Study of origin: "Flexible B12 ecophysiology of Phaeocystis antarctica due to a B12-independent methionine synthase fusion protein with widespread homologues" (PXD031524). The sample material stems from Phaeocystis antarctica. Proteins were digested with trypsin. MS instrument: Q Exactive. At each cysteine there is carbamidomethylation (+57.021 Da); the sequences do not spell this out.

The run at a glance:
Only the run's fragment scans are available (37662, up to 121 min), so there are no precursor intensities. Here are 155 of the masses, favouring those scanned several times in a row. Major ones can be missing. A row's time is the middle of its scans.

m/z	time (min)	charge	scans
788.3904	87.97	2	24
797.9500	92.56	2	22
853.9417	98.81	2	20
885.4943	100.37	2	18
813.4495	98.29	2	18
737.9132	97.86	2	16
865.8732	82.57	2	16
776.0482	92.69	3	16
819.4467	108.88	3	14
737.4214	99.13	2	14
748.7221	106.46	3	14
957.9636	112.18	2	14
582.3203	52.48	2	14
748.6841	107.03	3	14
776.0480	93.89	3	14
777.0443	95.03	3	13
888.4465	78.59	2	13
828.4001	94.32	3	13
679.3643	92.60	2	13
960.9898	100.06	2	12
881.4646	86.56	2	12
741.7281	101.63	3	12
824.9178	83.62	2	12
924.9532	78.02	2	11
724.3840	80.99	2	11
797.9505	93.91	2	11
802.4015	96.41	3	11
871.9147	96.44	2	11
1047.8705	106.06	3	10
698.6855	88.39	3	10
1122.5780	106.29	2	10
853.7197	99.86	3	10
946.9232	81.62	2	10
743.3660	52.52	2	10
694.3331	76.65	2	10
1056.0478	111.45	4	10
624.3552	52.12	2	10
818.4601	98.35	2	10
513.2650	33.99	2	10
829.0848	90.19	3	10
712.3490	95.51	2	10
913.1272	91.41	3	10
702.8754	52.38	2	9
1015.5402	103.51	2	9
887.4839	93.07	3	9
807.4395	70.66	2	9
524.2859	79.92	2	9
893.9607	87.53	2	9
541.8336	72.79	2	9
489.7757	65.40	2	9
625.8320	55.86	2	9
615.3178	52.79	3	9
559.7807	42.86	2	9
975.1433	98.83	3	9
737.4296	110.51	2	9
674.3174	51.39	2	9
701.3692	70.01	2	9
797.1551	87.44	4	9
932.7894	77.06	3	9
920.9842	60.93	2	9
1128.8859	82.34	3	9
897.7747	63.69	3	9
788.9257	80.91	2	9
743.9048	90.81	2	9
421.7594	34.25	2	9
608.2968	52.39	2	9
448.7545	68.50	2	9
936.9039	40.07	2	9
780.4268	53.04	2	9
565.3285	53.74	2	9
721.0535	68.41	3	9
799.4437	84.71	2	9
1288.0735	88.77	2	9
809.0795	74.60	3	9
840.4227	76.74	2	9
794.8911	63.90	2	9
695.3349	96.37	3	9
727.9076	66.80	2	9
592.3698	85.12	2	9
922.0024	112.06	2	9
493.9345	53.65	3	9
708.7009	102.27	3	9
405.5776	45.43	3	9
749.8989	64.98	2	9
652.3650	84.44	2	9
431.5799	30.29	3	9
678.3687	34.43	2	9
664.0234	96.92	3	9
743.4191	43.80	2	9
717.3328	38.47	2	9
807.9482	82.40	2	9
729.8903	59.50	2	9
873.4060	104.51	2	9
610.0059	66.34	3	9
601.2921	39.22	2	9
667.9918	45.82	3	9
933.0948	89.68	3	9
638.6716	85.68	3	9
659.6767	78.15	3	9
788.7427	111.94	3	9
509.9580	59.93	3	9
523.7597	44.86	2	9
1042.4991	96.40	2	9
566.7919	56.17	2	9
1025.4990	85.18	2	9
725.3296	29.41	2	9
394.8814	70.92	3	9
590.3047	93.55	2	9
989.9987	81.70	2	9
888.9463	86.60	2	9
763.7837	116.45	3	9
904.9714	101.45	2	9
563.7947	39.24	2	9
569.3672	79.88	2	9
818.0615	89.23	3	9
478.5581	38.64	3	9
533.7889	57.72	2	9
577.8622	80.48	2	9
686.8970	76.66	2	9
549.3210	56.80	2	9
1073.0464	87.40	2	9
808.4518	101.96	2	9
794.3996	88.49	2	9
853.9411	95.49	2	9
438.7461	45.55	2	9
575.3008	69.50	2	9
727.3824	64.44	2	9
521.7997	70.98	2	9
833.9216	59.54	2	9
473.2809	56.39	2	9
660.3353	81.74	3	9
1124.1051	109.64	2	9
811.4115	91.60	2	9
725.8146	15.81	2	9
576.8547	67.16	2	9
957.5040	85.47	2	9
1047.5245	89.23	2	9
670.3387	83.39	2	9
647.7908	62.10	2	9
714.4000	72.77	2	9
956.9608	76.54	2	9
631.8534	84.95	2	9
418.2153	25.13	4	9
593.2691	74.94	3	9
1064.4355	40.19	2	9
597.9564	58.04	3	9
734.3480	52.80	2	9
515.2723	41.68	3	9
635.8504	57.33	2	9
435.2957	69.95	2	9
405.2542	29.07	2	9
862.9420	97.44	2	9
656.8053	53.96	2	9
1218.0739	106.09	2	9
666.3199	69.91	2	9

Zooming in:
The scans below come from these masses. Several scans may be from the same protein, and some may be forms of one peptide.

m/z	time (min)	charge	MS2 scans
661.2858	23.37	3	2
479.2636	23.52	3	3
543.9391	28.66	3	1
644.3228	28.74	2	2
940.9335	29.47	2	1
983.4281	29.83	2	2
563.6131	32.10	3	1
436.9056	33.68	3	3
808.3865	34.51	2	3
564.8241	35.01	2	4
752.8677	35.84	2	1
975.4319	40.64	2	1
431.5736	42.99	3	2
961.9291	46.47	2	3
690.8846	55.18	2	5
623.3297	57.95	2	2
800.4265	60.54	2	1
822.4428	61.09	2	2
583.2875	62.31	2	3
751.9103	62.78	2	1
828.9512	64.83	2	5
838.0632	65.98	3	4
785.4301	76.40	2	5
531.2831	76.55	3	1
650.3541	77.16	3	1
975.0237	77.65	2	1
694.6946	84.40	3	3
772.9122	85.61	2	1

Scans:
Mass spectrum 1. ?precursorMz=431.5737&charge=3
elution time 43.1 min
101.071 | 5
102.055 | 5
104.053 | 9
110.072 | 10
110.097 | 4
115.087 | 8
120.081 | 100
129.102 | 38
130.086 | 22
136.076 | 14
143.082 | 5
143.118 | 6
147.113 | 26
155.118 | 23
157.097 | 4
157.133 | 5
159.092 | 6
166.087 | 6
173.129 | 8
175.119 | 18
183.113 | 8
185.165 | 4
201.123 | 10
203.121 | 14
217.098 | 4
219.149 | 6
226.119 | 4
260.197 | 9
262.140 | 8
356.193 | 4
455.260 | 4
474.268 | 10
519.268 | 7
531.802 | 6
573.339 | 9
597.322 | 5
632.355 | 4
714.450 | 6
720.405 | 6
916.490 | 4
Ions assigned:
| m/z | ion |
|---|---|
| 147.113 | y1 |
| 262.140 | y2 |
| 531.802 | y9(2+) |
| 597.322 | y10(2+) |
| 129.102 | y1-H2O |
| 130.086 | y1-NH3 |
| 203.121 | a2 |
| 173.129 | int. TV-CO |
| 183.113 | int. TV-H2O |
| 201.123 | int. TV |
| 104.053 | Imm-M |
| 120.081 | Imm-F |
Suggested sequence: VMTVRPTVFDK, 90%
Source protein: Electron transfer flavoprotein alpha/beta-subunit N-terminal domain-containing protein (PANT1444_LOCUS16932, A0A7S0F3M5)

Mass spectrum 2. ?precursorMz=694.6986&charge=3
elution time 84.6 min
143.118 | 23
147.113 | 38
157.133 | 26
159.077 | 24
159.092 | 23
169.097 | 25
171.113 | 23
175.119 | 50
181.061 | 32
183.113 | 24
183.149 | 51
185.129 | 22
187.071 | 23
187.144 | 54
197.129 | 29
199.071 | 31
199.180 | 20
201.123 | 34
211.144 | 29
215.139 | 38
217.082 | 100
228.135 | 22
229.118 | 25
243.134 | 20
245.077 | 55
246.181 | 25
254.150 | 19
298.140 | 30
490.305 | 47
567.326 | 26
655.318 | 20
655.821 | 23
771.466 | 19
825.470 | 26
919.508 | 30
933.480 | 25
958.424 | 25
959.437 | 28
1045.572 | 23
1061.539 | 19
Ions assigned:
| m/z | ion |
|---|---|
| 147.113 | y1 |
| 246.181 | y2 |
| 771.466 | y8 |
| 825.470 | y15(2+) |
| 919.508 | y17(2+) |
| 245.077 | b2 |
| 217.082 | a2 |
Suggested sequence: DESTFMRPIYAGNALAVVK, 90%
Source protein: Electron transfer flavoprotein alpha/beta-subunit N-terminal domain-containing protein (PANT1444_LOCUS16932, A0A7S0F3M5)

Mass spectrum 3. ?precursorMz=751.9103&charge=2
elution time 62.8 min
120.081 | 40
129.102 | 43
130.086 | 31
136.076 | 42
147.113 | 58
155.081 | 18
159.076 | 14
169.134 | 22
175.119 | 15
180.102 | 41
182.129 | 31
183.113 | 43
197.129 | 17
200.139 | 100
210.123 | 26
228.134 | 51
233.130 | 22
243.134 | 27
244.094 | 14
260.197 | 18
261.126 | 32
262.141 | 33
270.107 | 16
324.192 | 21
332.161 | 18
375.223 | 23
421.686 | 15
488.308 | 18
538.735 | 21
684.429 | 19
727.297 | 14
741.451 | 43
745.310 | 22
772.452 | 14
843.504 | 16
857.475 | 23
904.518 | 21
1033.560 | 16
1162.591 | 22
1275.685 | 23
Ions assigned:
| m/z | ion |
|---|---|
| 147.113 | y1 |
| 262.141 | y2 |
| 375.223 | y3 |
| 488.308 | y4 |
| 684.429 | y6 |
| 741.451 | y7 |
| 904.518 | y8 |
| 1033.560 | y9 |
| 1162.591 | y10 |
| 1275.685 | y11 |
| 228.134 | b2 |
| 129.102 | y1-H2O |
| 130.086 | y1-NH3 |
| 210.123 | b2-H2O |
| 324.192 | b3-NH3 |
| 200.139 | a2 |
| 155.081 | int. GP |
| 169.134 | int. PV-CO |
| 197.129 | int. PV |
| 243.134 | int. IE |
| 136.076 | Imm-Y |
Suggested sequence: QVIEEYGPVIIDK, 99%
Source protein: Peptidase A1 domain-containing protein (PANT1444_LOCUS971, A0A6T7MWQ6)

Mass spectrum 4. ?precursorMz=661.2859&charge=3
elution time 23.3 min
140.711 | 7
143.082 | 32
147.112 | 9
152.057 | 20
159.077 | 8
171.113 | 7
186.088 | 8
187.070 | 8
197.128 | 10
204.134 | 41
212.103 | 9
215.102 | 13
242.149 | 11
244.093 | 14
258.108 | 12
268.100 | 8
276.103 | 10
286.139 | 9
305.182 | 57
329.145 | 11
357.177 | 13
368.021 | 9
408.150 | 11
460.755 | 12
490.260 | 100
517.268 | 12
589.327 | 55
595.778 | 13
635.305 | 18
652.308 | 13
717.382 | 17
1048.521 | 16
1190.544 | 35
Ions assigned:
| m/z | ion |
|---|---|
| 147.112 | y1 |
| 204.134 | y2 |
| 305.182 | y3 |
| 490.260 | y5 |
| 589.327 | y6 |
| 717.382 | y7 |
| 1190.544 | y11 |
| 595.778 | y11(2+) |
| 143.082 | b2 |
| 242.149 | b3 |
| 357.177 | b4 |
| 159.077 | int. TG |
| 171.113 | int. AV |
| 186.088 | int. GQ |
| 187.070 | int. DA |
| 212.103 | int. PN |
| 215.102 | int. VD |
| 244.093 | int. DAG |
| 276.103 | int. M[Oxidation]Q |
| 286.139 | int. AVD |
Suggested sequence: AAVDAGM[Oxidation]CPNDM[Oxidation]QVGQTGK, 99%
Source protein: Electron transfer flavoprotein alpha/beta-subunit N-terminal domain-containing protein (PANT1444_LOCUS16932, A0A7S0F3M5)

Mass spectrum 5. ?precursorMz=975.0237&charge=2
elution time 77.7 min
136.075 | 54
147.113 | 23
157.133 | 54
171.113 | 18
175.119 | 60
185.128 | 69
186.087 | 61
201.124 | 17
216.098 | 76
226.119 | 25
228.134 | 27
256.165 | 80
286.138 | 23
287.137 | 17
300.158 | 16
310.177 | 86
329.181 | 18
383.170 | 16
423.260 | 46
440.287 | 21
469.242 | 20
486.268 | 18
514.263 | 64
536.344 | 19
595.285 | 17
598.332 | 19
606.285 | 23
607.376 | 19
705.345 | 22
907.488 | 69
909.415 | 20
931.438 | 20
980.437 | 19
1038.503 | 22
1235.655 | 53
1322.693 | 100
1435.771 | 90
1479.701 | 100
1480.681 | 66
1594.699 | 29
Ions assigned:
| m/z | ion |
|---|---|
| 147.113 | y1 |
| 310.177 | y2 |
| 423.260 | y3 |
| 536.344 | y4 |
| 607.376 | y5 |
| 907.488 | y8 |
| 1235.655 | y11 |
| 1322.693 | y12 |
| 1435.771 | y13 |
| 186.087 | b2 |
| 287.137 | b3 |
| 514.263 | b5 |
| 383.170 | b4-H2O |
| 486.268 | a5 |
| 157.133 | int. AI-CO |
| 171.113 | int. LG |
| 185.128 | int. AI |
| 201.124 | int. LS |
| 216.098 | int. NT |
| 228.134 | int. NI |
| 300.158 | int. DAI |
| 329.181 | int. TNI |
| 136.075 | Imm-Y |
Suggested sequence: ANTNILSSQLGQDAIIYK, 99%
Source protein: Uncharacterized protein (PANT1444_LOCUS8085, A0A7S0HFC4)

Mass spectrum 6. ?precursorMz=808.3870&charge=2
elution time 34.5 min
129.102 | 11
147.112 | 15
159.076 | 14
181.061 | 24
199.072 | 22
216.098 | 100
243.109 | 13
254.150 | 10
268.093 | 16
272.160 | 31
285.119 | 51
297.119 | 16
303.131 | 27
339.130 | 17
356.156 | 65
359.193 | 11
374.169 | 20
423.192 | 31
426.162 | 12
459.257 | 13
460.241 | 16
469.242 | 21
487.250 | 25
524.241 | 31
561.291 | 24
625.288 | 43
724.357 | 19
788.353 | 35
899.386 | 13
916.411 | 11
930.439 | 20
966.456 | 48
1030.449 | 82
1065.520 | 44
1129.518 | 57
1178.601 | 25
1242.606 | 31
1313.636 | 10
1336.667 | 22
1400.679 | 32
Ions assigned:
| m/z | ion |
|---|---|
| 147.112 | y1 |
| 423.192 | y3 |
| 524.241 | y4 |
| 625.288 | y5 |
| 788.353 | y6 |
| 916.411 | y7 |
| 1030.449 | y8 |
| 1129.518 | y9 |
| 1242.606 | y10 |
| 1313.636 | y11 |
| 1400.679 | y12 |
| 216.098 | b2 |
| 303.131 | b3 |
| 374.169 | b4 |
| 487.250 | b5 |
| 129.102 | y1-H2O |
| 359.193 | y3-CH4SO |
| 460.241 | y4-CH4SO |
| 561.291 | y5-CH4SO |
| 724.357 | y6-CH4SO |
| 899.386 | y7-NH3 |
| 966.456 | y8-CH4SO |
| 1065.520 | y9-CH4SO |
| 1178.601 | y10-CH4SO |
| 199.072 | b2-NH3 |
| 285.119 | b3-H2O |
| 356.156 | b4-H2O |
| 469.242 | b5-H2O |
| 459.257 | a5 |
| 159.076 | int. SA |
| 243.109 | int. NQ |
| 254.150 | int. SAL-H2O |
| 272.160 | int. SAL |
Suggested sequence: SQSALVNQYTTM[Oxidation]EK, 99%
Source protein: Uncharacterized protein (PANT1444_LOCUS3120, A0A7S0E5A9)

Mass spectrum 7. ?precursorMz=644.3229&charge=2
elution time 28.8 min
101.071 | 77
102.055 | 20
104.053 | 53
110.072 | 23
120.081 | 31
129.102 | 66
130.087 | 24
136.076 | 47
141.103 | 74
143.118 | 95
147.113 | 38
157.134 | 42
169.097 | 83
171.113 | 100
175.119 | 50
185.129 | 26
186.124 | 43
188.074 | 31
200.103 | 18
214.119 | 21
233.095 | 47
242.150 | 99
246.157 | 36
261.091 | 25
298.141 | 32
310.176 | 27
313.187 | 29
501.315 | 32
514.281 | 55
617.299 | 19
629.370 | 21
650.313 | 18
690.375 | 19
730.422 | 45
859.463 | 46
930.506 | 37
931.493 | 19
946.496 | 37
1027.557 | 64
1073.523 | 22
Ions assigned:
| m/z | ion |
|---|---|
| 175.119 | y1 |
| 246.157 | y2 |
| 501.315 | y5 |
| 629.370 | y6 |
| 730.422 | y7 |
| 859.463 | y8 |
| 930.506 | y9 |
| 1027.557 | y10 |
| 514.281 | y10(2+) |
| 261.091 | b2 |
| 233.095 | a2 |
| 298.141 | int. EPA |
| 101.071 | Imm-Q |
| 102.055 | Imm-E |
| 104.053 | Imm-M |
Suggested sequence: MEPAETQAAIAR, 99%
Source protein: Plastid lipid-associated protein/fibrillin conserved domain-containing protein (PANT1444_LOCUS8647, A0A7S0HLU9)

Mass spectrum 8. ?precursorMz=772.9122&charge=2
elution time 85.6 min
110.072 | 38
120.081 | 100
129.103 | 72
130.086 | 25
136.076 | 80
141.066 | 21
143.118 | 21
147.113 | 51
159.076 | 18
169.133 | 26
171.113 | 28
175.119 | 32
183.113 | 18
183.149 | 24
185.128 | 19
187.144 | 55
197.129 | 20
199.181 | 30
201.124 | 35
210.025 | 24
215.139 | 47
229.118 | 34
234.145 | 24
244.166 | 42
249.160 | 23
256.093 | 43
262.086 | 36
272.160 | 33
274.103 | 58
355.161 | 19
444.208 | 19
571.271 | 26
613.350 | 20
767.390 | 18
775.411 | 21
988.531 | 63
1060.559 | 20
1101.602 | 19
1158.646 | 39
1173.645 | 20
Ions assigned:
| m/z | ion |
|---|---|
| 147.113 | y1 |
| 234.145 | y2 |
| 775.411 | y7 |
| 988.531 | y10 |
| 1101.602 | y11 |
| 1158.646 | y12 |
| 159.076 | b2 |
| 274.103 | b3 |
| 444.208 | b5 |
| 129.103 | y1-H2O |
| 130.086 | y1-NH3 |
| 141.066 | b2-H2O |
| 256.093 | b3-H2O |
Suggested sequence: ASDLGLGGVAEELVSK, 99%
Source protein: ArsA/GET3 Anion-transporting ATPase-like domain-containing protein (PANT1444_LOCUS187, A0A7S0HAT0)

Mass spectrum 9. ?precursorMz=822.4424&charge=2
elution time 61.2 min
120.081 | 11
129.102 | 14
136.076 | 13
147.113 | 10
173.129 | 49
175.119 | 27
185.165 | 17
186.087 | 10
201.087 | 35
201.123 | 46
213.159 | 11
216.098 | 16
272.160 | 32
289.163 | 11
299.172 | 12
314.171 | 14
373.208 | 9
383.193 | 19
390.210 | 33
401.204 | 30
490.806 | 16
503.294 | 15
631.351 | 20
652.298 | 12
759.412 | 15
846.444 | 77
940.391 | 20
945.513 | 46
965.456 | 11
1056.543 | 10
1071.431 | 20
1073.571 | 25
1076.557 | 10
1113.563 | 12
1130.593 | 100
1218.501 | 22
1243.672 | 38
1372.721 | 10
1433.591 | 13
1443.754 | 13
Ions assigned:
| m/z | ion |
|---|---|
| 175.119 | y1 |
| 289.163 | y2 |
| 390.210 | y3 |
| 503.294 | y4 |
| 631.351 | y5 |
| 759.412 | y6 |
| 846.444 | y7 |
| 945.513 | y8 |
| 1073.571 | y9 |
| 1130.593 | y10 |
| 1243.672 | y11 |
| 1372.721 | y12 |
| 1443.754 | y13 |
| 201.123 | b2 |
| 272.160 | b3 |
| 401.204 | b4 |
| 1056.543 | y9-NH3 |
| 1113.563 | y10-NH3 |
| 383.193 | b4-H2O |
| 173.129 | a2 |
| 373.208 | a4 |
| 186.087 | int. GQ |
| 201.087 | int. AE |
| 216.098 | int. SQ |
| 299.172 | int. LGQ |
| 314.171 | int. IAE |
Suggested sequence: SIAELGQVSQQITNR, 99%
Source protein: Uncharacterized protein (PANT1444_LOCUS3508, A0A7S0H9H3)
Likely also present: VISQFMCQGGDFTR, charge 2, m/z 823.38; its peaks: b2 213.159, y8 940.391, y9 1071.431, y10 1218.501, y12 1433.591

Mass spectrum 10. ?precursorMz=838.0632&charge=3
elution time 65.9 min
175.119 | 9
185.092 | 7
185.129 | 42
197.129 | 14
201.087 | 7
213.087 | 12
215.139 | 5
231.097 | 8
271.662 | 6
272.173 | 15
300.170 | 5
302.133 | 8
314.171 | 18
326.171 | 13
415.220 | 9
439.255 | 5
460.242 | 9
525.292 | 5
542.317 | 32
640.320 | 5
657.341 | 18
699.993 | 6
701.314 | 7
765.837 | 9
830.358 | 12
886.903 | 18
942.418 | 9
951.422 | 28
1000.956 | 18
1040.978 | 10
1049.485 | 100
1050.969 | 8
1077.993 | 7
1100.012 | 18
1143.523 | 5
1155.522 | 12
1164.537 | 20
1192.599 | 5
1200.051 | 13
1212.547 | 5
Ions assigned: no ion series assigned
Suggested sequence: unknown

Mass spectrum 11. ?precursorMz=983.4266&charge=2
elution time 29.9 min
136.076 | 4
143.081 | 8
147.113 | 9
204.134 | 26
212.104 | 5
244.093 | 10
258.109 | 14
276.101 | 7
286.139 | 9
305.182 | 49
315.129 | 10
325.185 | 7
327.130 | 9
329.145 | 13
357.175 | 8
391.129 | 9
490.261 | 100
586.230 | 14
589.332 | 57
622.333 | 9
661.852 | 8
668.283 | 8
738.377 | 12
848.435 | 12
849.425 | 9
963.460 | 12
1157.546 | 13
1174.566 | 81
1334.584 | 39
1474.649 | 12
Against scan 4, the neutral mass is about 16.00 Da lighter. The peaks in common include scan 4's b2, b4, y1, y2, y3, y5 and y6. Moved by the same mass: that scan's y11 to 1174.566.
Ions assigned:
| m/z | ion |
|---|---|
| 147.113 | y1 |
| 204.134 | y2 |
| 305.182 | y3 |
| 490.261 | y5 |
| 589.332 | y6 |
| 848.435 | y8 |
| 963.460 | y9 |
| 1174.566 | y11 |
| 1334.584 | y12 |
| 143.081 | b2 |
| 357.175 | b4 |
| 1474.649 | y14-CH4SO |
| 212.104 | int. PN |
| 244.093 | int. DAG |
| 276.101 | int. AGM[Oxidation] |
| 286.139 | int. AVD |
| 327.130 | int. PND |
| 391.129 | int. DAGM[Oxidation] |
| 586.230 | int. PNDMQ |
Suggested sequence: AAVDAGM[Oxidation]CPNDMQVGQTGK, 99%
Source protein: Electron transfer flavoprotein alpha/beta-subunit N-terminal domain-containing protein (PANT1444_LOCUS16932, A0A7S0F3M5)

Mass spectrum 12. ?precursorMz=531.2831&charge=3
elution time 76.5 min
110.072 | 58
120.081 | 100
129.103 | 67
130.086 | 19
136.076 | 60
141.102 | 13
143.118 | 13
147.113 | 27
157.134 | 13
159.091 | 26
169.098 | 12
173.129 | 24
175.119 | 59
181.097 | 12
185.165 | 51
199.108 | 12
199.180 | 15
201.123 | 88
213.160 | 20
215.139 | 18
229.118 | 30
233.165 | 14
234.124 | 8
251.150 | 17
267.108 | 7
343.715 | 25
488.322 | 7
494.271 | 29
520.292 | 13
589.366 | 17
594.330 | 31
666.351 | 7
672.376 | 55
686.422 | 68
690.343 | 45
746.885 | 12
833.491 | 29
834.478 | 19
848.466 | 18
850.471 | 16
Ions assigned: no ion series assigned
Suggested sequence: not identified

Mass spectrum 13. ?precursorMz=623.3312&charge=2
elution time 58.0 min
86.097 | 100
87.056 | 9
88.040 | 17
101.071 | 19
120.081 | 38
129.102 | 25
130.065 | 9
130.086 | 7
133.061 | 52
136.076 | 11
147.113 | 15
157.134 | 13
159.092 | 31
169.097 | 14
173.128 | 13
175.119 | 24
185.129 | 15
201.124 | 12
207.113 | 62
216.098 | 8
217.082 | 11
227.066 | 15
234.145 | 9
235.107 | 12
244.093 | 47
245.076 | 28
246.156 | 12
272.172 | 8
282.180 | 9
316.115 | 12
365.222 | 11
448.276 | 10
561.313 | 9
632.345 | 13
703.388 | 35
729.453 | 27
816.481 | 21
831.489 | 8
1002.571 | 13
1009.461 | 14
Ions assigned:
| m/z | ion |
|---|---|
| 175.119 | y1 |
| 272.172 | y2 |
| 561.313 | y5 |
| 632.345 | y6 |
| 703.388 | y7 |
| 816.481 | y8 |
| 201.124 | b2 |
| 173.128 | a2 |
| 86.097 | Imm-L/I |
| 87.056 | Imm-N |
| 88.040 | Imm-D |
| 120.081 | Imm-F |
Suggested sequence: LSDNIAAAAFPR, 90%; else DQWSPALTISK, 5%
Source protein: TOG domain-containing protein (PANT1444_LOCUS17644, A0A7S0HX33)

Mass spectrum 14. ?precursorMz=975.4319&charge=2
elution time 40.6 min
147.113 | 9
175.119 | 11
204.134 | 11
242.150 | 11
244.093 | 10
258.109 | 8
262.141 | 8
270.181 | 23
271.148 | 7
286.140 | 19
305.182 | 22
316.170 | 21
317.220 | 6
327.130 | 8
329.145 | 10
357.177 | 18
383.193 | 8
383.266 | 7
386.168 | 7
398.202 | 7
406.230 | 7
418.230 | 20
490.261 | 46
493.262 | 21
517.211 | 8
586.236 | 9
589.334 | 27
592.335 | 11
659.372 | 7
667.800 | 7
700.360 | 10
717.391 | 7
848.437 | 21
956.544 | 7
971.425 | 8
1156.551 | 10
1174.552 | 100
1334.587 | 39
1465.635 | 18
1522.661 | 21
Against scan 11, this peptide measures about 15.99 Da lighter. The peaks in common include scan 11's y1, y2, y3, y5, y6, y8, y11 and y12.
Ions assigned:
| m/z | ion |
|---|---|
| 147.113 | y1 |
| 204.134 | y2 |
| 305.182 | y3 |
| 490.261 | y5 |
| 589.334 | y6 |
| 717.391 | y7 |
| 848.437 | y8 |
| 1174.552 | y11 |
| 1334.587 | y12 |
| 667.800 | y12(2+) |
| 1465.635 | y13 |
| 1522.661 | y14 |
| 242.150 | b3 |
| 357.177 | b4 |
| 700.360 | y7-NH3 |
| 1156.551 | y11-H2O |
| 244.093 | int. DAG |
| 286.140 | int. AVD |
| 327.130 | int. PND |
Suggested sequence: AAVDAGMCPNDMQVGQTGK, 99%
Source protein: Electron transfer flavoprotein alpha/beta-subunit N-terminal domain-containing protein (PANT1444_LOCUS16932, A0A7S0F3M5)

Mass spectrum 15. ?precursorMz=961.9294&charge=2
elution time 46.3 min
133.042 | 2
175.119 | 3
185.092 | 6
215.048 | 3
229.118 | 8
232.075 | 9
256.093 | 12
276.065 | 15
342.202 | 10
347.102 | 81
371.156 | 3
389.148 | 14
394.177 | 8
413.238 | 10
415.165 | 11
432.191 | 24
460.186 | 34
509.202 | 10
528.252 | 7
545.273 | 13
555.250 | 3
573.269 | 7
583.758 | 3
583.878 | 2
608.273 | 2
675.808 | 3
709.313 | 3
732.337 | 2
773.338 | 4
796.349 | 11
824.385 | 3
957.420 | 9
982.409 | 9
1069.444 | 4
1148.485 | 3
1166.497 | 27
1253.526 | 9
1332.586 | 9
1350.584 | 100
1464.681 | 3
Ions assigned:
| m/z | ion |
|---|---|
| 394.177 | y3 |
| 509.202 | y4 |
| 608.273 | y5 |
| 709.313 | y6 |
| 796.349 | y7 |
| 982.409 | y9 |
| 1069.444 | y10 |
| 1166.497 | y11 |
| 583.758 | y11(2+) |
| 1253.526 | y12 |
| 1350.584 | y13 |
| 732.337 | y14(2+) |
| 232.075 | b2 |
| 347.102 | b3 |
| 460.186 | b4 |
| 573.269 | b5 |
| 1148.485 | y11-H2O |
| 1332.586 | y13-H2O |
| 432.191 | a4 |
| 545.273 | a5 |
| 185.092 | int. PS |
| 229.118 | int. DL |
| 276.065 | int. CD |
| 342.202 | int. DLL |
| 371.156 | int. PSGE |
| 389.148 | int. CDL |
| 133.042 | Imm-C(cam) |
Suggested sequence: ACDLLPSPSGESTVDCSK, 99%
Source protein: Peptidase A1 domain-containing protein (PANT1444_LOCUS971, A0A6T7MWQ6)

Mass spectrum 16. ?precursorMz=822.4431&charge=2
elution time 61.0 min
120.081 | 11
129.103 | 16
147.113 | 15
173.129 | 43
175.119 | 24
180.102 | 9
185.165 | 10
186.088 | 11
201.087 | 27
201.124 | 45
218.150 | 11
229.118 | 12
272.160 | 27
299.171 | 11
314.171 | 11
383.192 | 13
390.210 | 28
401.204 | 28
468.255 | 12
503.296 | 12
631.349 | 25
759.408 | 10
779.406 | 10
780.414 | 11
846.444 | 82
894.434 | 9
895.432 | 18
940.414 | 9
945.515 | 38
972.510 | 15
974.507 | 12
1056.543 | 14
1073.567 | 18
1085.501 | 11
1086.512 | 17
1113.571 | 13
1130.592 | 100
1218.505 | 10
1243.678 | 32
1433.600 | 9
The same precursor as scan 9 and at about the same time. Shared peaks include scan 9's y4, y5, y6, y7, y8, y9, y10 and y11.
Ions assigned:
| m/z | ion |
|---|---|
| 175.119 | y1 |
| 390.210 | y3 |
| 503.296 | y4 |
| 631.349 | y5 |
| 759.408 | y6 |
| 846.444 | y7 |
| 945.515 | y8 |
| 1073.567 | y9 |
| 1130.592 | y10 |
| 1243.678 | y11 |
| 201.124 | b2 |
| 272.160 | b3 |
| 401.204 | b4 |
| 1056.543 | y9-NH3 |
| 1113.571 | y10-NH3 |
| 383.192 | b4-H2O |
| 173.129 | a2 |
| 186.088 | int. GQ |
| 201.087 | int. AE |
| 299.171 | int. LGQ |
| 314.171 | int. IAE |
Suggested sequence: SIAELGQVSQQITNR, 99%
Source protein: Uncharacterized protein (PANT1444_LOCUS3508, A0A7S0H9H3)

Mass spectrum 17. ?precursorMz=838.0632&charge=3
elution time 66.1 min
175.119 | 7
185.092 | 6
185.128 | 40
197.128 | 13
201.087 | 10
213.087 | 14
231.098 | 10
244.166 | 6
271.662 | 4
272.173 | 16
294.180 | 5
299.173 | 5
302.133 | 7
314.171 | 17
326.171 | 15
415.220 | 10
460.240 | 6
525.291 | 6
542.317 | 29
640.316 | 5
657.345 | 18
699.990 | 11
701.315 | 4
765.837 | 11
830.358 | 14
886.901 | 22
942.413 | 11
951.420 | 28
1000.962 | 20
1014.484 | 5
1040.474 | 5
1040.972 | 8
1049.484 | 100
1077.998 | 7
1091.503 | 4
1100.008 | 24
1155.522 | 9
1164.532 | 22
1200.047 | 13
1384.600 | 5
Ions assigned:
| m/z | ion |
|---|---|
| 175.119 | y1 |
| 272.173 | y2 |
| 542.317 | y4 |
| 271.662 | y4(2+) |
| 657.345 | y5 |
| 701.315 | y11(2+) |
| 765.837 | y12(2+) |
| 830.358 | y13(2+) |
| 886.901 | y14(2+) |
| 951.420 | y15(2+) |
| 1000.962 | y16(2+) |
| 1049.484 | y17(2+) |
| 1100.008 | y18(2+) |
| 1164.532 | y19(2+) |
| 1200.047 | y20(2+) |
| 185.128 | b2 |
| 314.171 | b3 |
| 415.220 | b4 |
| 525.291 | y4-NH3 |
| 640.316 | y5-NH3 |
| 1384.600 | y11-NH3 |
| 942.413 | y15-H2O(2+) |
| 1040.474 | y17-H2O(2+) |
| 1040.972 | y17-NH3(2+) |
| 1091.503 | y18-NH3(2+) |
| 1155.522 | y19-H2O(2+) |
| 197.128 | int. PV |
| 201.087 | int. AE |
| 213.087 | int. ET-H2O |
| 231.098 | int. ET |
| 302.133 | int. AET |
| 326.171 | int. PVE |
Suggested sequence: LAETPVELEEEEEEVD[Methyl]DNRPR, 30%; else LAETPVELEEEEEE[Methyl]VDDNRPR, 25%; else LAETPVELEEE[Methyl]EEEVDDNRPR, 10%; else LAETPVELEEEE[Methyl]EEVDDNRPR, 10%; else another sequence or form, 25%
Source protein: Plastid lipid-associated protein/fibrillin conserved domain-containing protein (PANT1444_LOCUS8647, A0A7S0HLU9), if the peptide is right

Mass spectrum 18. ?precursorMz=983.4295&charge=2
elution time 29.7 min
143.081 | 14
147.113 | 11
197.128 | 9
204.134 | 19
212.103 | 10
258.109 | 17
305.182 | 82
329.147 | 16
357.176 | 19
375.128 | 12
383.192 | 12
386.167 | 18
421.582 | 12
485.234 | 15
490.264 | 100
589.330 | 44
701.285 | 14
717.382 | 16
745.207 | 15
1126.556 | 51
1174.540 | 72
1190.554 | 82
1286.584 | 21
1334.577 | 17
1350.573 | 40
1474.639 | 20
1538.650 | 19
Same precursor as scan 11 and at about the same time. A modification may sit on another residue here, which would move the fragments between the two sites. The peaks in common include that scan's b2, b4, y1, y2, y3, y5 and y6.
Ions assigned:
| m/z | ion |
|---|---|
| 147.113 | y1 |
| 204.134 | y2 |
| 305.182 | y3 |
| 490.264 | y5 |
| 589.330 | y6 |
| 717.382 | y7 |
| 1190.554 | y11 |
| 1350.573 | y12 |
| 1538.650 | y14 |
| 143.081 | b2 |
| 357.176 | b4 |
| 485.234 | b6 |
| 1126.556 | y11-CH4SO |
| 1286.584 | y12-CH4SO |
| 1474.639 | y14-CH4SO |
| 212.103 | int. PN |
Suggested sequence: AAVDAGMCPNDM[Oxidation]QVGQTGK, 75%; else AAVDAGM[Oxidation]CPNDMQVGQTGK, 20%
Source protein: Electron transfer flavoprotein alpha/beta-subunit N-terminal domain-containing protein (PANT1444_LOCUS16932, A0A7S0F3M5)

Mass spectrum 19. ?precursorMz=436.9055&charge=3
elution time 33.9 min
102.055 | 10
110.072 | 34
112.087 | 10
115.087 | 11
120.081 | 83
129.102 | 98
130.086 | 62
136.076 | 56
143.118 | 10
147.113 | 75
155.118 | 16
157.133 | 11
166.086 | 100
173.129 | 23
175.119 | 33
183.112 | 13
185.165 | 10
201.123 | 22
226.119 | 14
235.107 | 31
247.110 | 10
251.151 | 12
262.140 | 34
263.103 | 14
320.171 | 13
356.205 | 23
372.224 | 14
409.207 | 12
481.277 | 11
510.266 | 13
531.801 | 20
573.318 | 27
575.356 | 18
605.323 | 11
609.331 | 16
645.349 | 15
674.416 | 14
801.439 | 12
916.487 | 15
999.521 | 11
Compared with scan 1, this peptide measures about 16.00 Da heavier. Shared peaks include scan 1's y1, y2 and y9(2+). Moved by the same mass, divided by the ion's charge: that scan's y10(2+) to 605.323.
Ions assigned:
| m/z | ion |
|---|---|
| 147.113 | y1 |
| 262.140 | y2 |
| 409.207 | y3 |
| 609.331 | y5 |
| 481.277 | y8(2+) |
| 531.801 | y9(2+) |
| 605.323 | y10(2+) |
| 247.110 | b2 |
| 801.439 | b7 |
| 129.102 | y1-H2O |
| 130.086 | y1-NH3 |
| 573.318 | y10-CH4SO(2+) |
| 183.112 | b2-CH4SO |
| 112.087 | Imm-R-NH3 |
| 120.081 | Imm-F |
Suggested sequence: VM[Oxidation]TVRPTVFDK, 99%
Source protein: Electron transfer flavoprotein alpha/beta-subunit N-terminal domain-containing protein (PANT1444_LOCUS16932, A0A7S0F3M5)

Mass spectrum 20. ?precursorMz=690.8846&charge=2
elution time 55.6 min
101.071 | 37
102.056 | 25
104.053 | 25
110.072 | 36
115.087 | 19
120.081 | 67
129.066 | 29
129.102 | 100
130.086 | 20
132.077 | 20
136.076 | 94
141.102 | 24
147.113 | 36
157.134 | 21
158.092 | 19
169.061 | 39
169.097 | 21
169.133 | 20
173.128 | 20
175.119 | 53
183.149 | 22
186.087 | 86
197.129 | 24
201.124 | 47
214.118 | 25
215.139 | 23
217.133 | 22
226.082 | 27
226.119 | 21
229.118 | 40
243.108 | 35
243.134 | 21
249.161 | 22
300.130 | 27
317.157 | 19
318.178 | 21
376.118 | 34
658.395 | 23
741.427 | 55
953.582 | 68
Ions assigned:
| m/z | ion |
|---|---|
| 147.113 | y1 |
| 318.178 | y3 |
| 658.395 | y6 |
| 953.582 | y9 |
| 186.087 | b2 |
| 300.130 | b3 |
| 129.102 | y1-H2O |
| 130.086 | y1-NH3 |
| 169.061 | b2-NH3 |
| 158.092 | a2 |
| 101.071 | Imm-Q |
Suggested sequence: GQNQPVVNLLNGK, 99%
Source protein: Carbamoyl phosphate synthase ATP-binding domain-containing protein (PANT1444_LOCUS1868, A0A7S0DZ91)

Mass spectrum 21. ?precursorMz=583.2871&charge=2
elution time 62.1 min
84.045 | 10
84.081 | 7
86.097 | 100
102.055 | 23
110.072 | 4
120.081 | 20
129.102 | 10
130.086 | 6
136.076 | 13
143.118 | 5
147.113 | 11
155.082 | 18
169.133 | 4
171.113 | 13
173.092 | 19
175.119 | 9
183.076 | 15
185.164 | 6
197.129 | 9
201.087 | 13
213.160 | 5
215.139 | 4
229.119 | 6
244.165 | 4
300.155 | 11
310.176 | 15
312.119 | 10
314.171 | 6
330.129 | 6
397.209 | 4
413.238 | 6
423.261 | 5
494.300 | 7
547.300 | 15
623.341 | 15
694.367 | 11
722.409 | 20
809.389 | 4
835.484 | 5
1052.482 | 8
Ions assigned:
| m/z | ion |
|---|---|
| 175.119 | y1 |
| 547.300 | y4 |
| 694.367 | y5 |
| 809.389 | y6 |
| 1052.482 | y9 |
| 171.113 | b2 |
| 143.118 | a2 |
| 84.045 | Imm-Q-NH3 |
| 86.097 | Imm-L/I |
| 120.081 | Imm-F |
Suggested sequence: IGADDFPQFR, 99%
Source protein: Endoplasmic reticulum resident protein 29 C-terminal domain-containing protein (PANT1444_LOCUS6864, A0A7S0EDE0)
Likely also present: EAEIVEALYK, charge 2, m/z 582.81; its peaks: y1 147.113, b2 201.087, y2 310.176, b3 330.129, y3 423.261, y4 494.300, y5 623.341, y6 722.409

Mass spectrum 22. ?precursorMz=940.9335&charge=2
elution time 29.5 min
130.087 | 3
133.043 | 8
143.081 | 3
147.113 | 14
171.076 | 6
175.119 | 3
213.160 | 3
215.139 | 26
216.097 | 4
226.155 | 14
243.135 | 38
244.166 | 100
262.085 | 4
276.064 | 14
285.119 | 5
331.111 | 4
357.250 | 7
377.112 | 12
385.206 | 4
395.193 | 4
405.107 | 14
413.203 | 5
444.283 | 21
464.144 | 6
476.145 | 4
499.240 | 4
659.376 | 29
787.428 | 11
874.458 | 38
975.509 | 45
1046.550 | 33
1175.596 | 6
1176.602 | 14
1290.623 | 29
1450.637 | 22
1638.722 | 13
Ions assigned:
| m/z | ion |
|---|---|
| 147.113 | y1 |
| 244.166 | y2 |
| 357.250 | y3 |
| 444.283 | y4 |
| 659.376 | y6 |
| 787.428 | y7 |
| 874.458 | y8 |
| 975.509 | y9 |
| 1046.550 | y10 |
| 1175.596 | y11 |
| 1290.623 | y12 |
| 1450.637 | y13 |
| 1638.722 | y15 |
| 243.135 | b2 |
| 130.087 | y1-NH3 |
| 226.155 | y2-H2O |
| 413.203 | b4-H2O |
| 215.139 | a2 |
| 216.097 | int. SQ |
| 262.085 | int. TC |
| 276.064 | int. CD |
| 377.112 | int. TCD |
| 405.107 | int. CDE |
| 464.144 | int. STCD |
| 476.145 | int. CDEA |
| 133.043 | Imm-C(cam) |
Suggested sequence: LESTCDEATSQSQSLPK, 99%
Source protein: EF-hand domain-containing protein (PANT1444_LOCUS18287, A0A7S0NCM8)

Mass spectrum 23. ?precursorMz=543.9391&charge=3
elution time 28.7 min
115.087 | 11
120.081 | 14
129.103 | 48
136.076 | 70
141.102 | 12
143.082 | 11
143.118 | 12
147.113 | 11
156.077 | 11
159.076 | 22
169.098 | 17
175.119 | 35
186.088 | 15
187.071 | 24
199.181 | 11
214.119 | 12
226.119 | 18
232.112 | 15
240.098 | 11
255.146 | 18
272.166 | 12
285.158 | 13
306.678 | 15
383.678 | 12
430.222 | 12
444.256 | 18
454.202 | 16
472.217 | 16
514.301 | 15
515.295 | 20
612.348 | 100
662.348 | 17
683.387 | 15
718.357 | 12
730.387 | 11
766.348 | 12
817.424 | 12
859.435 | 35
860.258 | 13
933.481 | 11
Ions assigned:
| m/z | ion |
|---|---|
| 175.119 | y1 |
| 444.256 | y4 |
| 515.295 | y5 |
| 612.348 | y6 |
| 306.678 | y6(2+) |
| 683.387 | y7 |
| 933.481 | y9 |
| 472.217 | b5 |
| 255.146 | y2-NH3 |
| 214.119 | y4-NH3(2+) |
| 240.098 | b2-NH3 |
| 454.202 | b5-H2O |
| 766.348 | b8-H2O |
| 141.102 | int. AP-CO |
| 159.076 | int. AS |
| 169.098 | int. AP |
| 186.088 | int. QG |
| 226.119 | int. PQ |
| 136.076 | Imm-Y |
Suggested sequence: QQGASPQSYAPATAPR, 90%
Source protein: Uncharacterized protein (PANT1444_LOCUS3508, A0A7S0H9H3)

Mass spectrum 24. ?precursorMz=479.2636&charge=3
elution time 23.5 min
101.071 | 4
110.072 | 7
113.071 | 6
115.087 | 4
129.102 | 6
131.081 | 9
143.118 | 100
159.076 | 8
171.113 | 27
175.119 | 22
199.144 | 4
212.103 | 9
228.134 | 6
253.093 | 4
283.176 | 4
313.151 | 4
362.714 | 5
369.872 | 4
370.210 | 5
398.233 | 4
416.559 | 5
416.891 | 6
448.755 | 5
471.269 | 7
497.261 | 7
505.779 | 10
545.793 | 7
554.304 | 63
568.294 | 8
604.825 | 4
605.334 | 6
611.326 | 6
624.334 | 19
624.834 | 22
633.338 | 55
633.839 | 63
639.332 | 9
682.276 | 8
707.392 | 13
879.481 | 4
Ions assigned:
| m/z | ion |
|---|---|
| 175.119 | y1 |
| 471.269 | y4 |
| 362.714 | y6(2+) |
| 398.233 | y7(2+) |
| 448.755 | y8(2+) |
| 505.779 | y9(2+) |
| 554.304 | y10(2+) |
| 604.825 | y11(2+) |
| 633.338 | y12(2+) |
| 171.113 | b2 |
| 228.134 | b3 |
| 707.392 | y6-NH3 |
| 879.481 | y8-NH3 |
| 497.261 | y9-NH3(2+) |
| 545.793 | y10-NH3(2+) |
| 624.334 | y12-H2O(2+) |
| 143.118 | a2 |
| 131.081 | int. GT-CO |
| 159.076 | int. GT |
| 212.103 | int. PN |
| 313.151 | int. TPN |
| 101.071 | Imm-Q |
| 624.834 | y12-H2O(2+)+i |
| 633.839 | y12(2+)+i |
Suggested sequence: GLGTPNTAPRPQAR, 99%
Source protein: Uncharacterized protein (PANT1444_LOCUS3508, A0A7S0H9H3)

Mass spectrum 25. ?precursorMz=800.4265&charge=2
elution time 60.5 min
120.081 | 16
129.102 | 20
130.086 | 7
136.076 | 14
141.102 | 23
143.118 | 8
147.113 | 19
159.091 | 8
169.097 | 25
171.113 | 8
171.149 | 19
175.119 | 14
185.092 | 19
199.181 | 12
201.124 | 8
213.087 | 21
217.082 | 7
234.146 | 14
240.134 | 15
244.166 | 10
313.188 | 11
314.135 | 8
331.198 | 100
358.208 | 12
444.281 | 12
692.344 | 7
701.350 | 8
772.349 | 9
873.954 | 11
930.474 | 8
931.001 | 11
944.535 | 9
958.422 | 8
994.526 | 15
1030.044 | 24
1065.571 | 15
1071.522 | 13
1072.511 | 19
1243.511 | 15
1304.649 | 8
Ions assigned:
| m/z | ion |
|---|---|
| 147.113 | y1 |
| 234.146 | y2 |
| 331.198 | y3 |
| 444.281 | y4 |
| 1304.649 | y12 |
| 701.350 | y13(2+) |
| 129.102 | y1-H2O |
| 130.086 | y1-NH3 |
| 313.188 | y3-H2O |
| 692.344 | y13-H2O(2+) |
| 171.149 | a2 |
| 314.135 | int. PDT |
| 159.091 | Imm-W |
Suggested sequence: VVPDTGSSNLWIPSK, 99%
Source protein: Peptidase A1 domain-containing protein (PANT1444_LOCUS971, A0A6T7MWQ6)

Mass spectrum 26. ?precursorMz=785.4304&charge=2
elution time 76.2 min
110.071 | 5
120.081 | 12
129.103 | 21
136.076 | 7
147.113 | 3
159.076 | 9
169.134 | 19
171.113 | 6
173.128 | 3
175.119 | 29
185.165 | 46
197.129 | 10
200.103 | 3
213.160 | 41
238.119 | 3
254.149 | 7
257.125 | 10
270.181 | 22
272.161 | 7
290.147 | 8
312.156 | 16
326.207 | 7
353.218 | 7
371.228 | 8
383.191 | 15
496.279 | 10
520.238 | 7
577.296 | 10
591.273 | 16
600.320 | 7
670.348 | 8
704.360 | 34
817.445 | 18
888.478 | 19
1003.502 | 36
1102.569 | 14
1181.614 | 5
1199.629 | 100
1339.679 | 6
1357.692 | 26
Ions assigned:
| m/z | ion |
|---|---|
| 175.119 | y1 |
| 290.147 | y2 |
| 520.238 | y4 |
| 591.273 | y5 |
| 704.360 | y6 |
| 817.445 | y7 |
| 888.478 | y8 |
| 1003.502 | y9 |
| 1102.569 | y10 |
| 1199.629 | y11 |
| 600.320 | y11(2+) |
| 1357.692 | y13 |
| 213.160 | b2 |
| 270.181 | b3 |
| 371.228 | b4 |
| 1181.614 | y11-H2O |
| 1339.679 | y13-H2O |
| 670.348 | y13-H2O(2+) |
| 353.218 | b4-H2O |
| 185.165 | a2 |
| 159.076 | int. GT |
| 169.134 | int. PV-CO |
| 171.113 | int. LG |
| 197.129 | int. PV |
| 254.149 | int. LGT-H2O |
| 272.161 | int. LGT |
| 312.156 | int. PVD |
| 383.191 | int. PVDA |
| 496.279 | int. PVDAI |
Suggested sequence: VLGTPVDAIIATEDR, 99%
Source protein: Carbamoyl phosphate synthase ATP-binding domain-containing protein (PANT1444_LOCUS1868, A0A7S0DZ91)

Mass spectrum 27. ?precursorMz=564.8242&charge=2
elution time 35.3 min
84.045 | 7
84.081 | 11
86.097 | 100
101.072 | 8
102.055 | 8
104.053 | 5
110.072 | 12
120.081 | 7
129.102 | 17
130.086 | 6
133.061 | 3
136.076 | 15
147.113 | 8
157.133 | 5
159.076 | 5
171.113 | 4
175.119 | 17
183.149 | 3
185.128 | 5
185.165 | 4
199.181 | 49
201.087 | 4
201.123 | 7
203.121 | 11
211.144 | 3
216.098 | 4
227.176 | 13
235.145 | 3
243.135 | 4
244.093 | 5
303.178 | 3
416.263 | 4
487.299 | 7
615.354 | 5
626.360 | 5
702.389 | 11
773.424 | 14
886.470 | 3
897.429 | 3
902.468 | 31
Ions assigned:
| m/z | ion |
|---|---|
| 175.119 | y1 |
| 303.178 | y2 |
| 416.263 | y3 |
| 487.299 | y4 |
| 615.354 | y5 |
| 702.389 | y6 |
| 773.424 | y7 |
| 902.468 | y8 |
| 227.176 | b2 |
| 199.181 | a2 |
| 157.133 | int. AL-CO |
| 159.076 | int. AS |
| 185.128 | int. AL |
| 201.087 | int. EA |
| 216.098 | int. SQ |
| 243.135 | int. IE |
| 84.045 | Imm-E-H2O |
| 86.097 | Imm-L/I |
| 101.072 | Imm-Q |
| 102.055 | Imm-E |
Suggested sequence: LIEASQALQR, 99%
Source protein: Uncharacterized protein (PANT1444_LOCUS3508, A0A7S0H9H3)

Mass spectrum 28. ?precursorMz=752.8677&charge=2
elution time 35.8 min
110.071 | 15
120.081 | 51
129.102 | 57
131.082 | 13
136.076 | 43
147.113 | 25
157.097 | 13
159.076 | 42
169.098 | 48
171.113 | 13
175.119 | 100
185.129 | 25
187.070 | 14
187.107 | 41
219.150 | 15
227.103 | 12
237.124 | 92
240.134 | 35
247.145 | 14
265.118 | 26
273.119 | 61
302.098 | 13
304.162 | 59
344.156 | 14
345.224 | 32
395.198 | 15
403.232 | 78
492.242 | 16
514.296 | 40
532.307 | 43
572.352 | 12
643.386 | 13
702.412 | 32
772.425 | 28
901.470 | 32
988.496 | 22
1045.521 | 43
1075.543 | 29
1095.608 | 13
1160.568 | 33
Ions assigned: no ion series assigned
Suggested sequence: no reliable match

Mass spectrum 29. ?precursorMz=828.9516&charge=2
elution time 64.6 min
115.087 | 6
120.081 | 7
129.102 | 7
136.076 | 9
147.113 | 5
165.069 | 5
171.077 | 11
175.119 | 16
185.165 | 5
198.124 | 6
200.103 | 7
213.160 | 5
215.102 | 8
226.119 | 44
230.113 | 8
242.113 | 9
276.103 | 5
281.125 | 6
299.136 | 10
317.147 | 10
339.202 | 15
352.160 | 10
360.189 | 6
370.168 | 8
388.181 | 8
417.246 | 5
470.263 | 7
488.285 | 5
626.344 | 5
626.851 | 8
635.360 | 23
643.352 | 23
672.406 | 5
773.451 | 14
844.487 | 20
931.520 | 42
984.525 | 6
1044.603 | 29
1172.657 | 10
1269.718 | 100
Ions assigned:
| m/z | ion |
|---|---|
| 175.119 | y1 |
| 417.246 | y3 |
| 488.285 | y4 |
| 672.406 | y6 |
| 773.451 | y7 |
| 844.487 | y8 |
| 931.520 | y9 |
| 1044.603 | y10 |
| 1172.657 | y11 |
| 1269.718 | y12 |
| 635.360 | y12(2+) |
| 317.147 | b4 |
| 388.181 | b5 |
| 626.851 | y12-NH3(2+) |
| 171.077 | b2-H2O |
| 242.113 | b3-H2O |
| 299.136 | b4-H2O |
| 370.168 | b5-H2O |
| 360.189 | a5 |
| 198.124 | int. PQ-CO |
| 200.103 | int. AGA |
| 226.119 | int. PQ |
| 230.113 | int. TAG |
| 339.202 | int. PQL |
Suggested sequence: STAGAPQLSATALALER, 99%
Source protein: Uncharacterized protein (PANT1444_LOCUS3508, A0A7S0H9H3)

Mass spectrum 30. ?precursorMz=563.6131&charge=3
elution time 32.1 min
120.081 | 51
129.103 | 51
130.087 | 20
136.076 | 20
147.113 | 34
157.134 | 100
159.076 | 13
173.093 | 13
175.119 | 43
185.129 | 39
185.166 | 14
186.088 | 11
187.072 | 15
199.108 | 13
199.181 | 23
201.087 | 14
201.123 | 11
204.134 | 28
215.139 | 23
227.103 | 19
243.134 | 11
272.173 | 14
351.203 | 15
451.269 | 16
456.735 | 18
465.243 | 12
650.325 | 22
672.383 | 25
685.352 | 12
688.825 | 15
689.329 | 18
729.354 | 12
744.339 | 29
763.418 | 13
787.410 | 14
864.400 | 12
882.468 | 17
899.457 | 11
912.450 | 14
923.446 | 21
Ions assigned: no ion series assigned
Suggested sequence: unassigned

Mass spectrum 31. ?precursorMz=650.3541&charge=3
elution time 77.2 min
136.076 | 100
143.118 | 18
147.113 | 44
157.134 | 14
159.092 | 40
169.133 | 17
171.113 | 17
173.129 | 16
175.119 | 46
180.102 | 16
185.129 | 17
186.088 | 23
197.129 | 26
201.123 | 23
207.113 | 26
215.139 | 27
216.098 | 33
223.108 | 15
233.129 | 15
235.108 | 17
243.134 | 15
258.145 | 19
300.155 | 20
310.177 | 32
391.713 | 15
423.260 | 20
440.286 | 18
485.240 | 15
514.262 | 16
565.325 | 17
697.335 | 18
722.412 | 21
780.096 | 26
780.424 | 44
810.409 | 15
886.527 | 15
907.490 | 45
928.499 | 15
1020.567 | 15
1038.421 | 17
Same neutral mass as scan 5, at another charge and at about the same time. Recurring here: that scan's b2, b5, y1, y2, y3 and y8.
Ions assigned:
| m/z | ion |
|---|---|
| 147.113 | y1 |
| 310.177 | y2 |
| 423.260 | y3 |
| 722.412 | y6 |
| 907.490 | y8 |
| 1020.567 | y9 |
| 186.088 | b2 |
| 514.262 | b5 |
| 300.155 | int. DAI |
| 136.076 | Imm-Y |
Suggested sequence: ANTNILSSQLGQDAIIYK, 90%
Source protein: Uncharacterized protein (PANT1444_LOCUS8085, A0A7S0HFC4)

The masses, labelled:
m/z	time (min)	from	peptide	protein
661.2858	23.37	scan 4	AAVDAGM[Oxidation]CPNDM[Oxidation]QVGQTGK	Electron transfer flavoprotein alpha/beta-subunit N-terminal domain-containing protein (A0A7S0F3M5)
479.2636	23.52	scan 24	GLGTPNTAPRPQAR	Uncharacterized protein (A0A7S0H9H3)
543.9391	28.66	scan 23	QQGASPQSYAPATAPR	Uncharacterized protein (A0A7S0H9H3)
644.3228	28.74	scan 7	MEPAETQAAIAR	Plastid lipid-associated protein/fibrillin conserved domain-containing protein (A0A7S0HLU9)
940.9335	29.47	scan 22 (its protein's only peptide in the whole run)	LESTCDEATSQSQSLPK	EF-hand domain-containing protein (A0A7S0NCM8) (rests on one peptide)
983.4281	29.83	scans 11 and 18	AAVDAGM[Oxidation]CPNDMQVGQTGK	Electron transfer flavoprotein alpha/beta-subunit N-terminal domain-containing protein (A0A7S0F3M5)
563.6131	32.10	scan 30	unknown	-
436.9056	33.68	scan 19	VM[Oxidation]TVRPTVFDK	Electron transfer flavoprotein alpha/beta-subunit N-terminal domain-containing protein (A0A7S0F3M5)
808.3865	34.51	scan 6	SQSALVNQYTTM[Oxidation]EK	Uncharacterized protein (A0A7S0E5A9)
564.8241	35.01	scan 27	LIEASQALQR	Uncharacterized protein (A0A7S0H9H3)
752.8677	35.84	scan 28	unknown	-
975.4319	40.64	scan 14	AAVDAGMCPNDMQVGQTGK	Electron transfer flavoprotein alpha/beta-subunit N-terminal domain-containing protein (A0A7S0F3M5)
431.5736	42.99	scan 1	VMTVRPTVFDK	Electron transfer flavoprotein alpha/beta-subunit N-terminal domain-containing protein (A0A7S0F3M5)
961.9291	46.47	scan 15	ACDLLPSPSGESTVDCSK	Peptidase A1 domain-containing protein (A0A6T7MWQ6)
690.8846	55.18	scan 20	GQNQPVVNLLNGK	Carbamoyl phosphate synthase ATP-binding domain-containing protein (A0A7S0DZ91)
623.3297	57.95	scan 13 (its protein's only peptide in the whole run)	LSDNIAAAAFPR	TOG domain-containing protein (A0A7S0HX33) (rests on one peptide)
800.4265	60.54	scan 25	VVPDTGSSNLWIPSK	Peptidase A1 domain-containing protein (A0A6T7MWQ6)
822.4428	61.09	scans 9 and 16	SIAELGQVSQQITNR	Uncharacterized protein (A0A7S0H9H3)
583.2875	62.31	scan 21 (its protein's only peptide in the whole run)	IGADDFPQFR	Endoplasmic reticulum resident protein 29 C-terminal domain-containing protein (A0A7S0EDE0) (rests on one peptide)
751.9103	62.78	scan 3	QVIEEYGPVIIDK	Peptidase A1 domain-containing protein (A0A6T7MWQ6)
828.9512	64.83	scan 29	STAGAPQLSATALALER	Uncharacterized protein (A0A7S0H9H3)
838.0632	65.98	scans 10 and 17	LAETPVELEEEEEEVD[Methyl]DNRPR (only a guess)	Plastid lipid-associated protein/fibrillin conserved domain-containing protein (A0A7S0HLU9), if the peptide is right
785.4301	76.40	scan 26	VLGTPVDAIIATEDR	Carbamoyl phosphate synthase ATP-binding domain-containing protein (A0A7S0DZ91)
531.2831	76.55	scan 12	unknown	-
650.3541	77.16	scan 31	ANTNILSSQLGQDAIIYK	Uncharacterized protein (A0A7S0HFC4)
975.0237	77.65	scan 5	ANTNILSSQLGQDAIIYK	Uncharacterized protein (A0A7S0HFC4)
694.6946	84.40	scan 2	DESTFMRPIYAGNALAVVK	Electron transfer flavoprotein alpha/beta-subunit N-terminal domain-containing protein (A0A7S0F3M5)
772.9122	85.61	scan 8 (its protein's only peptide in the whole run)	ASDLGLGGVAEELVSK	ArsA/GET3 Anion-transporting ATPase-like domain-containing protein (A0A7S0HAT0) (rests on one peptide)

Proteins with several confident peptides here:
- Scans 1, 2, 4, 11, 14, 18 and 19: 3 peptides of Electron transfer flavoprotein alpha/beta-subunit N-terminal domain-containing protein (PANT1444_LOCUS16932, A0A7S0F3M5). These scans cover residues 148-166, 173-183 and 258-276 of its 339 residues.
- Scans 3, 15 and 25: 3 peptides of Peptidase A1 domain-containing protein (PANT1444_LOCUS971, A0A6T7MWQ6). These scans cover residues 88-102, 307-319 and 375-392 of its 469 residues.
- Scans 9, 16, 23, 24, 27 and 29: 5 peptides of Uncharacterized protein (PANT1444_LOCUS3508, A0A7S0H9H3). These scans cover residues 28-41, 69-83, 89-104, 170-186 and 222-231 of its 289 residues.
- Scans 20 and 26: 2 peptides of Carbamoyl phosphate synthase ATP-binding domain-containing protein (PANT1444_LOCUS1868, A0A7S0DZ91). These scans cover residues 314-326 and 532-546 of its 606 residues.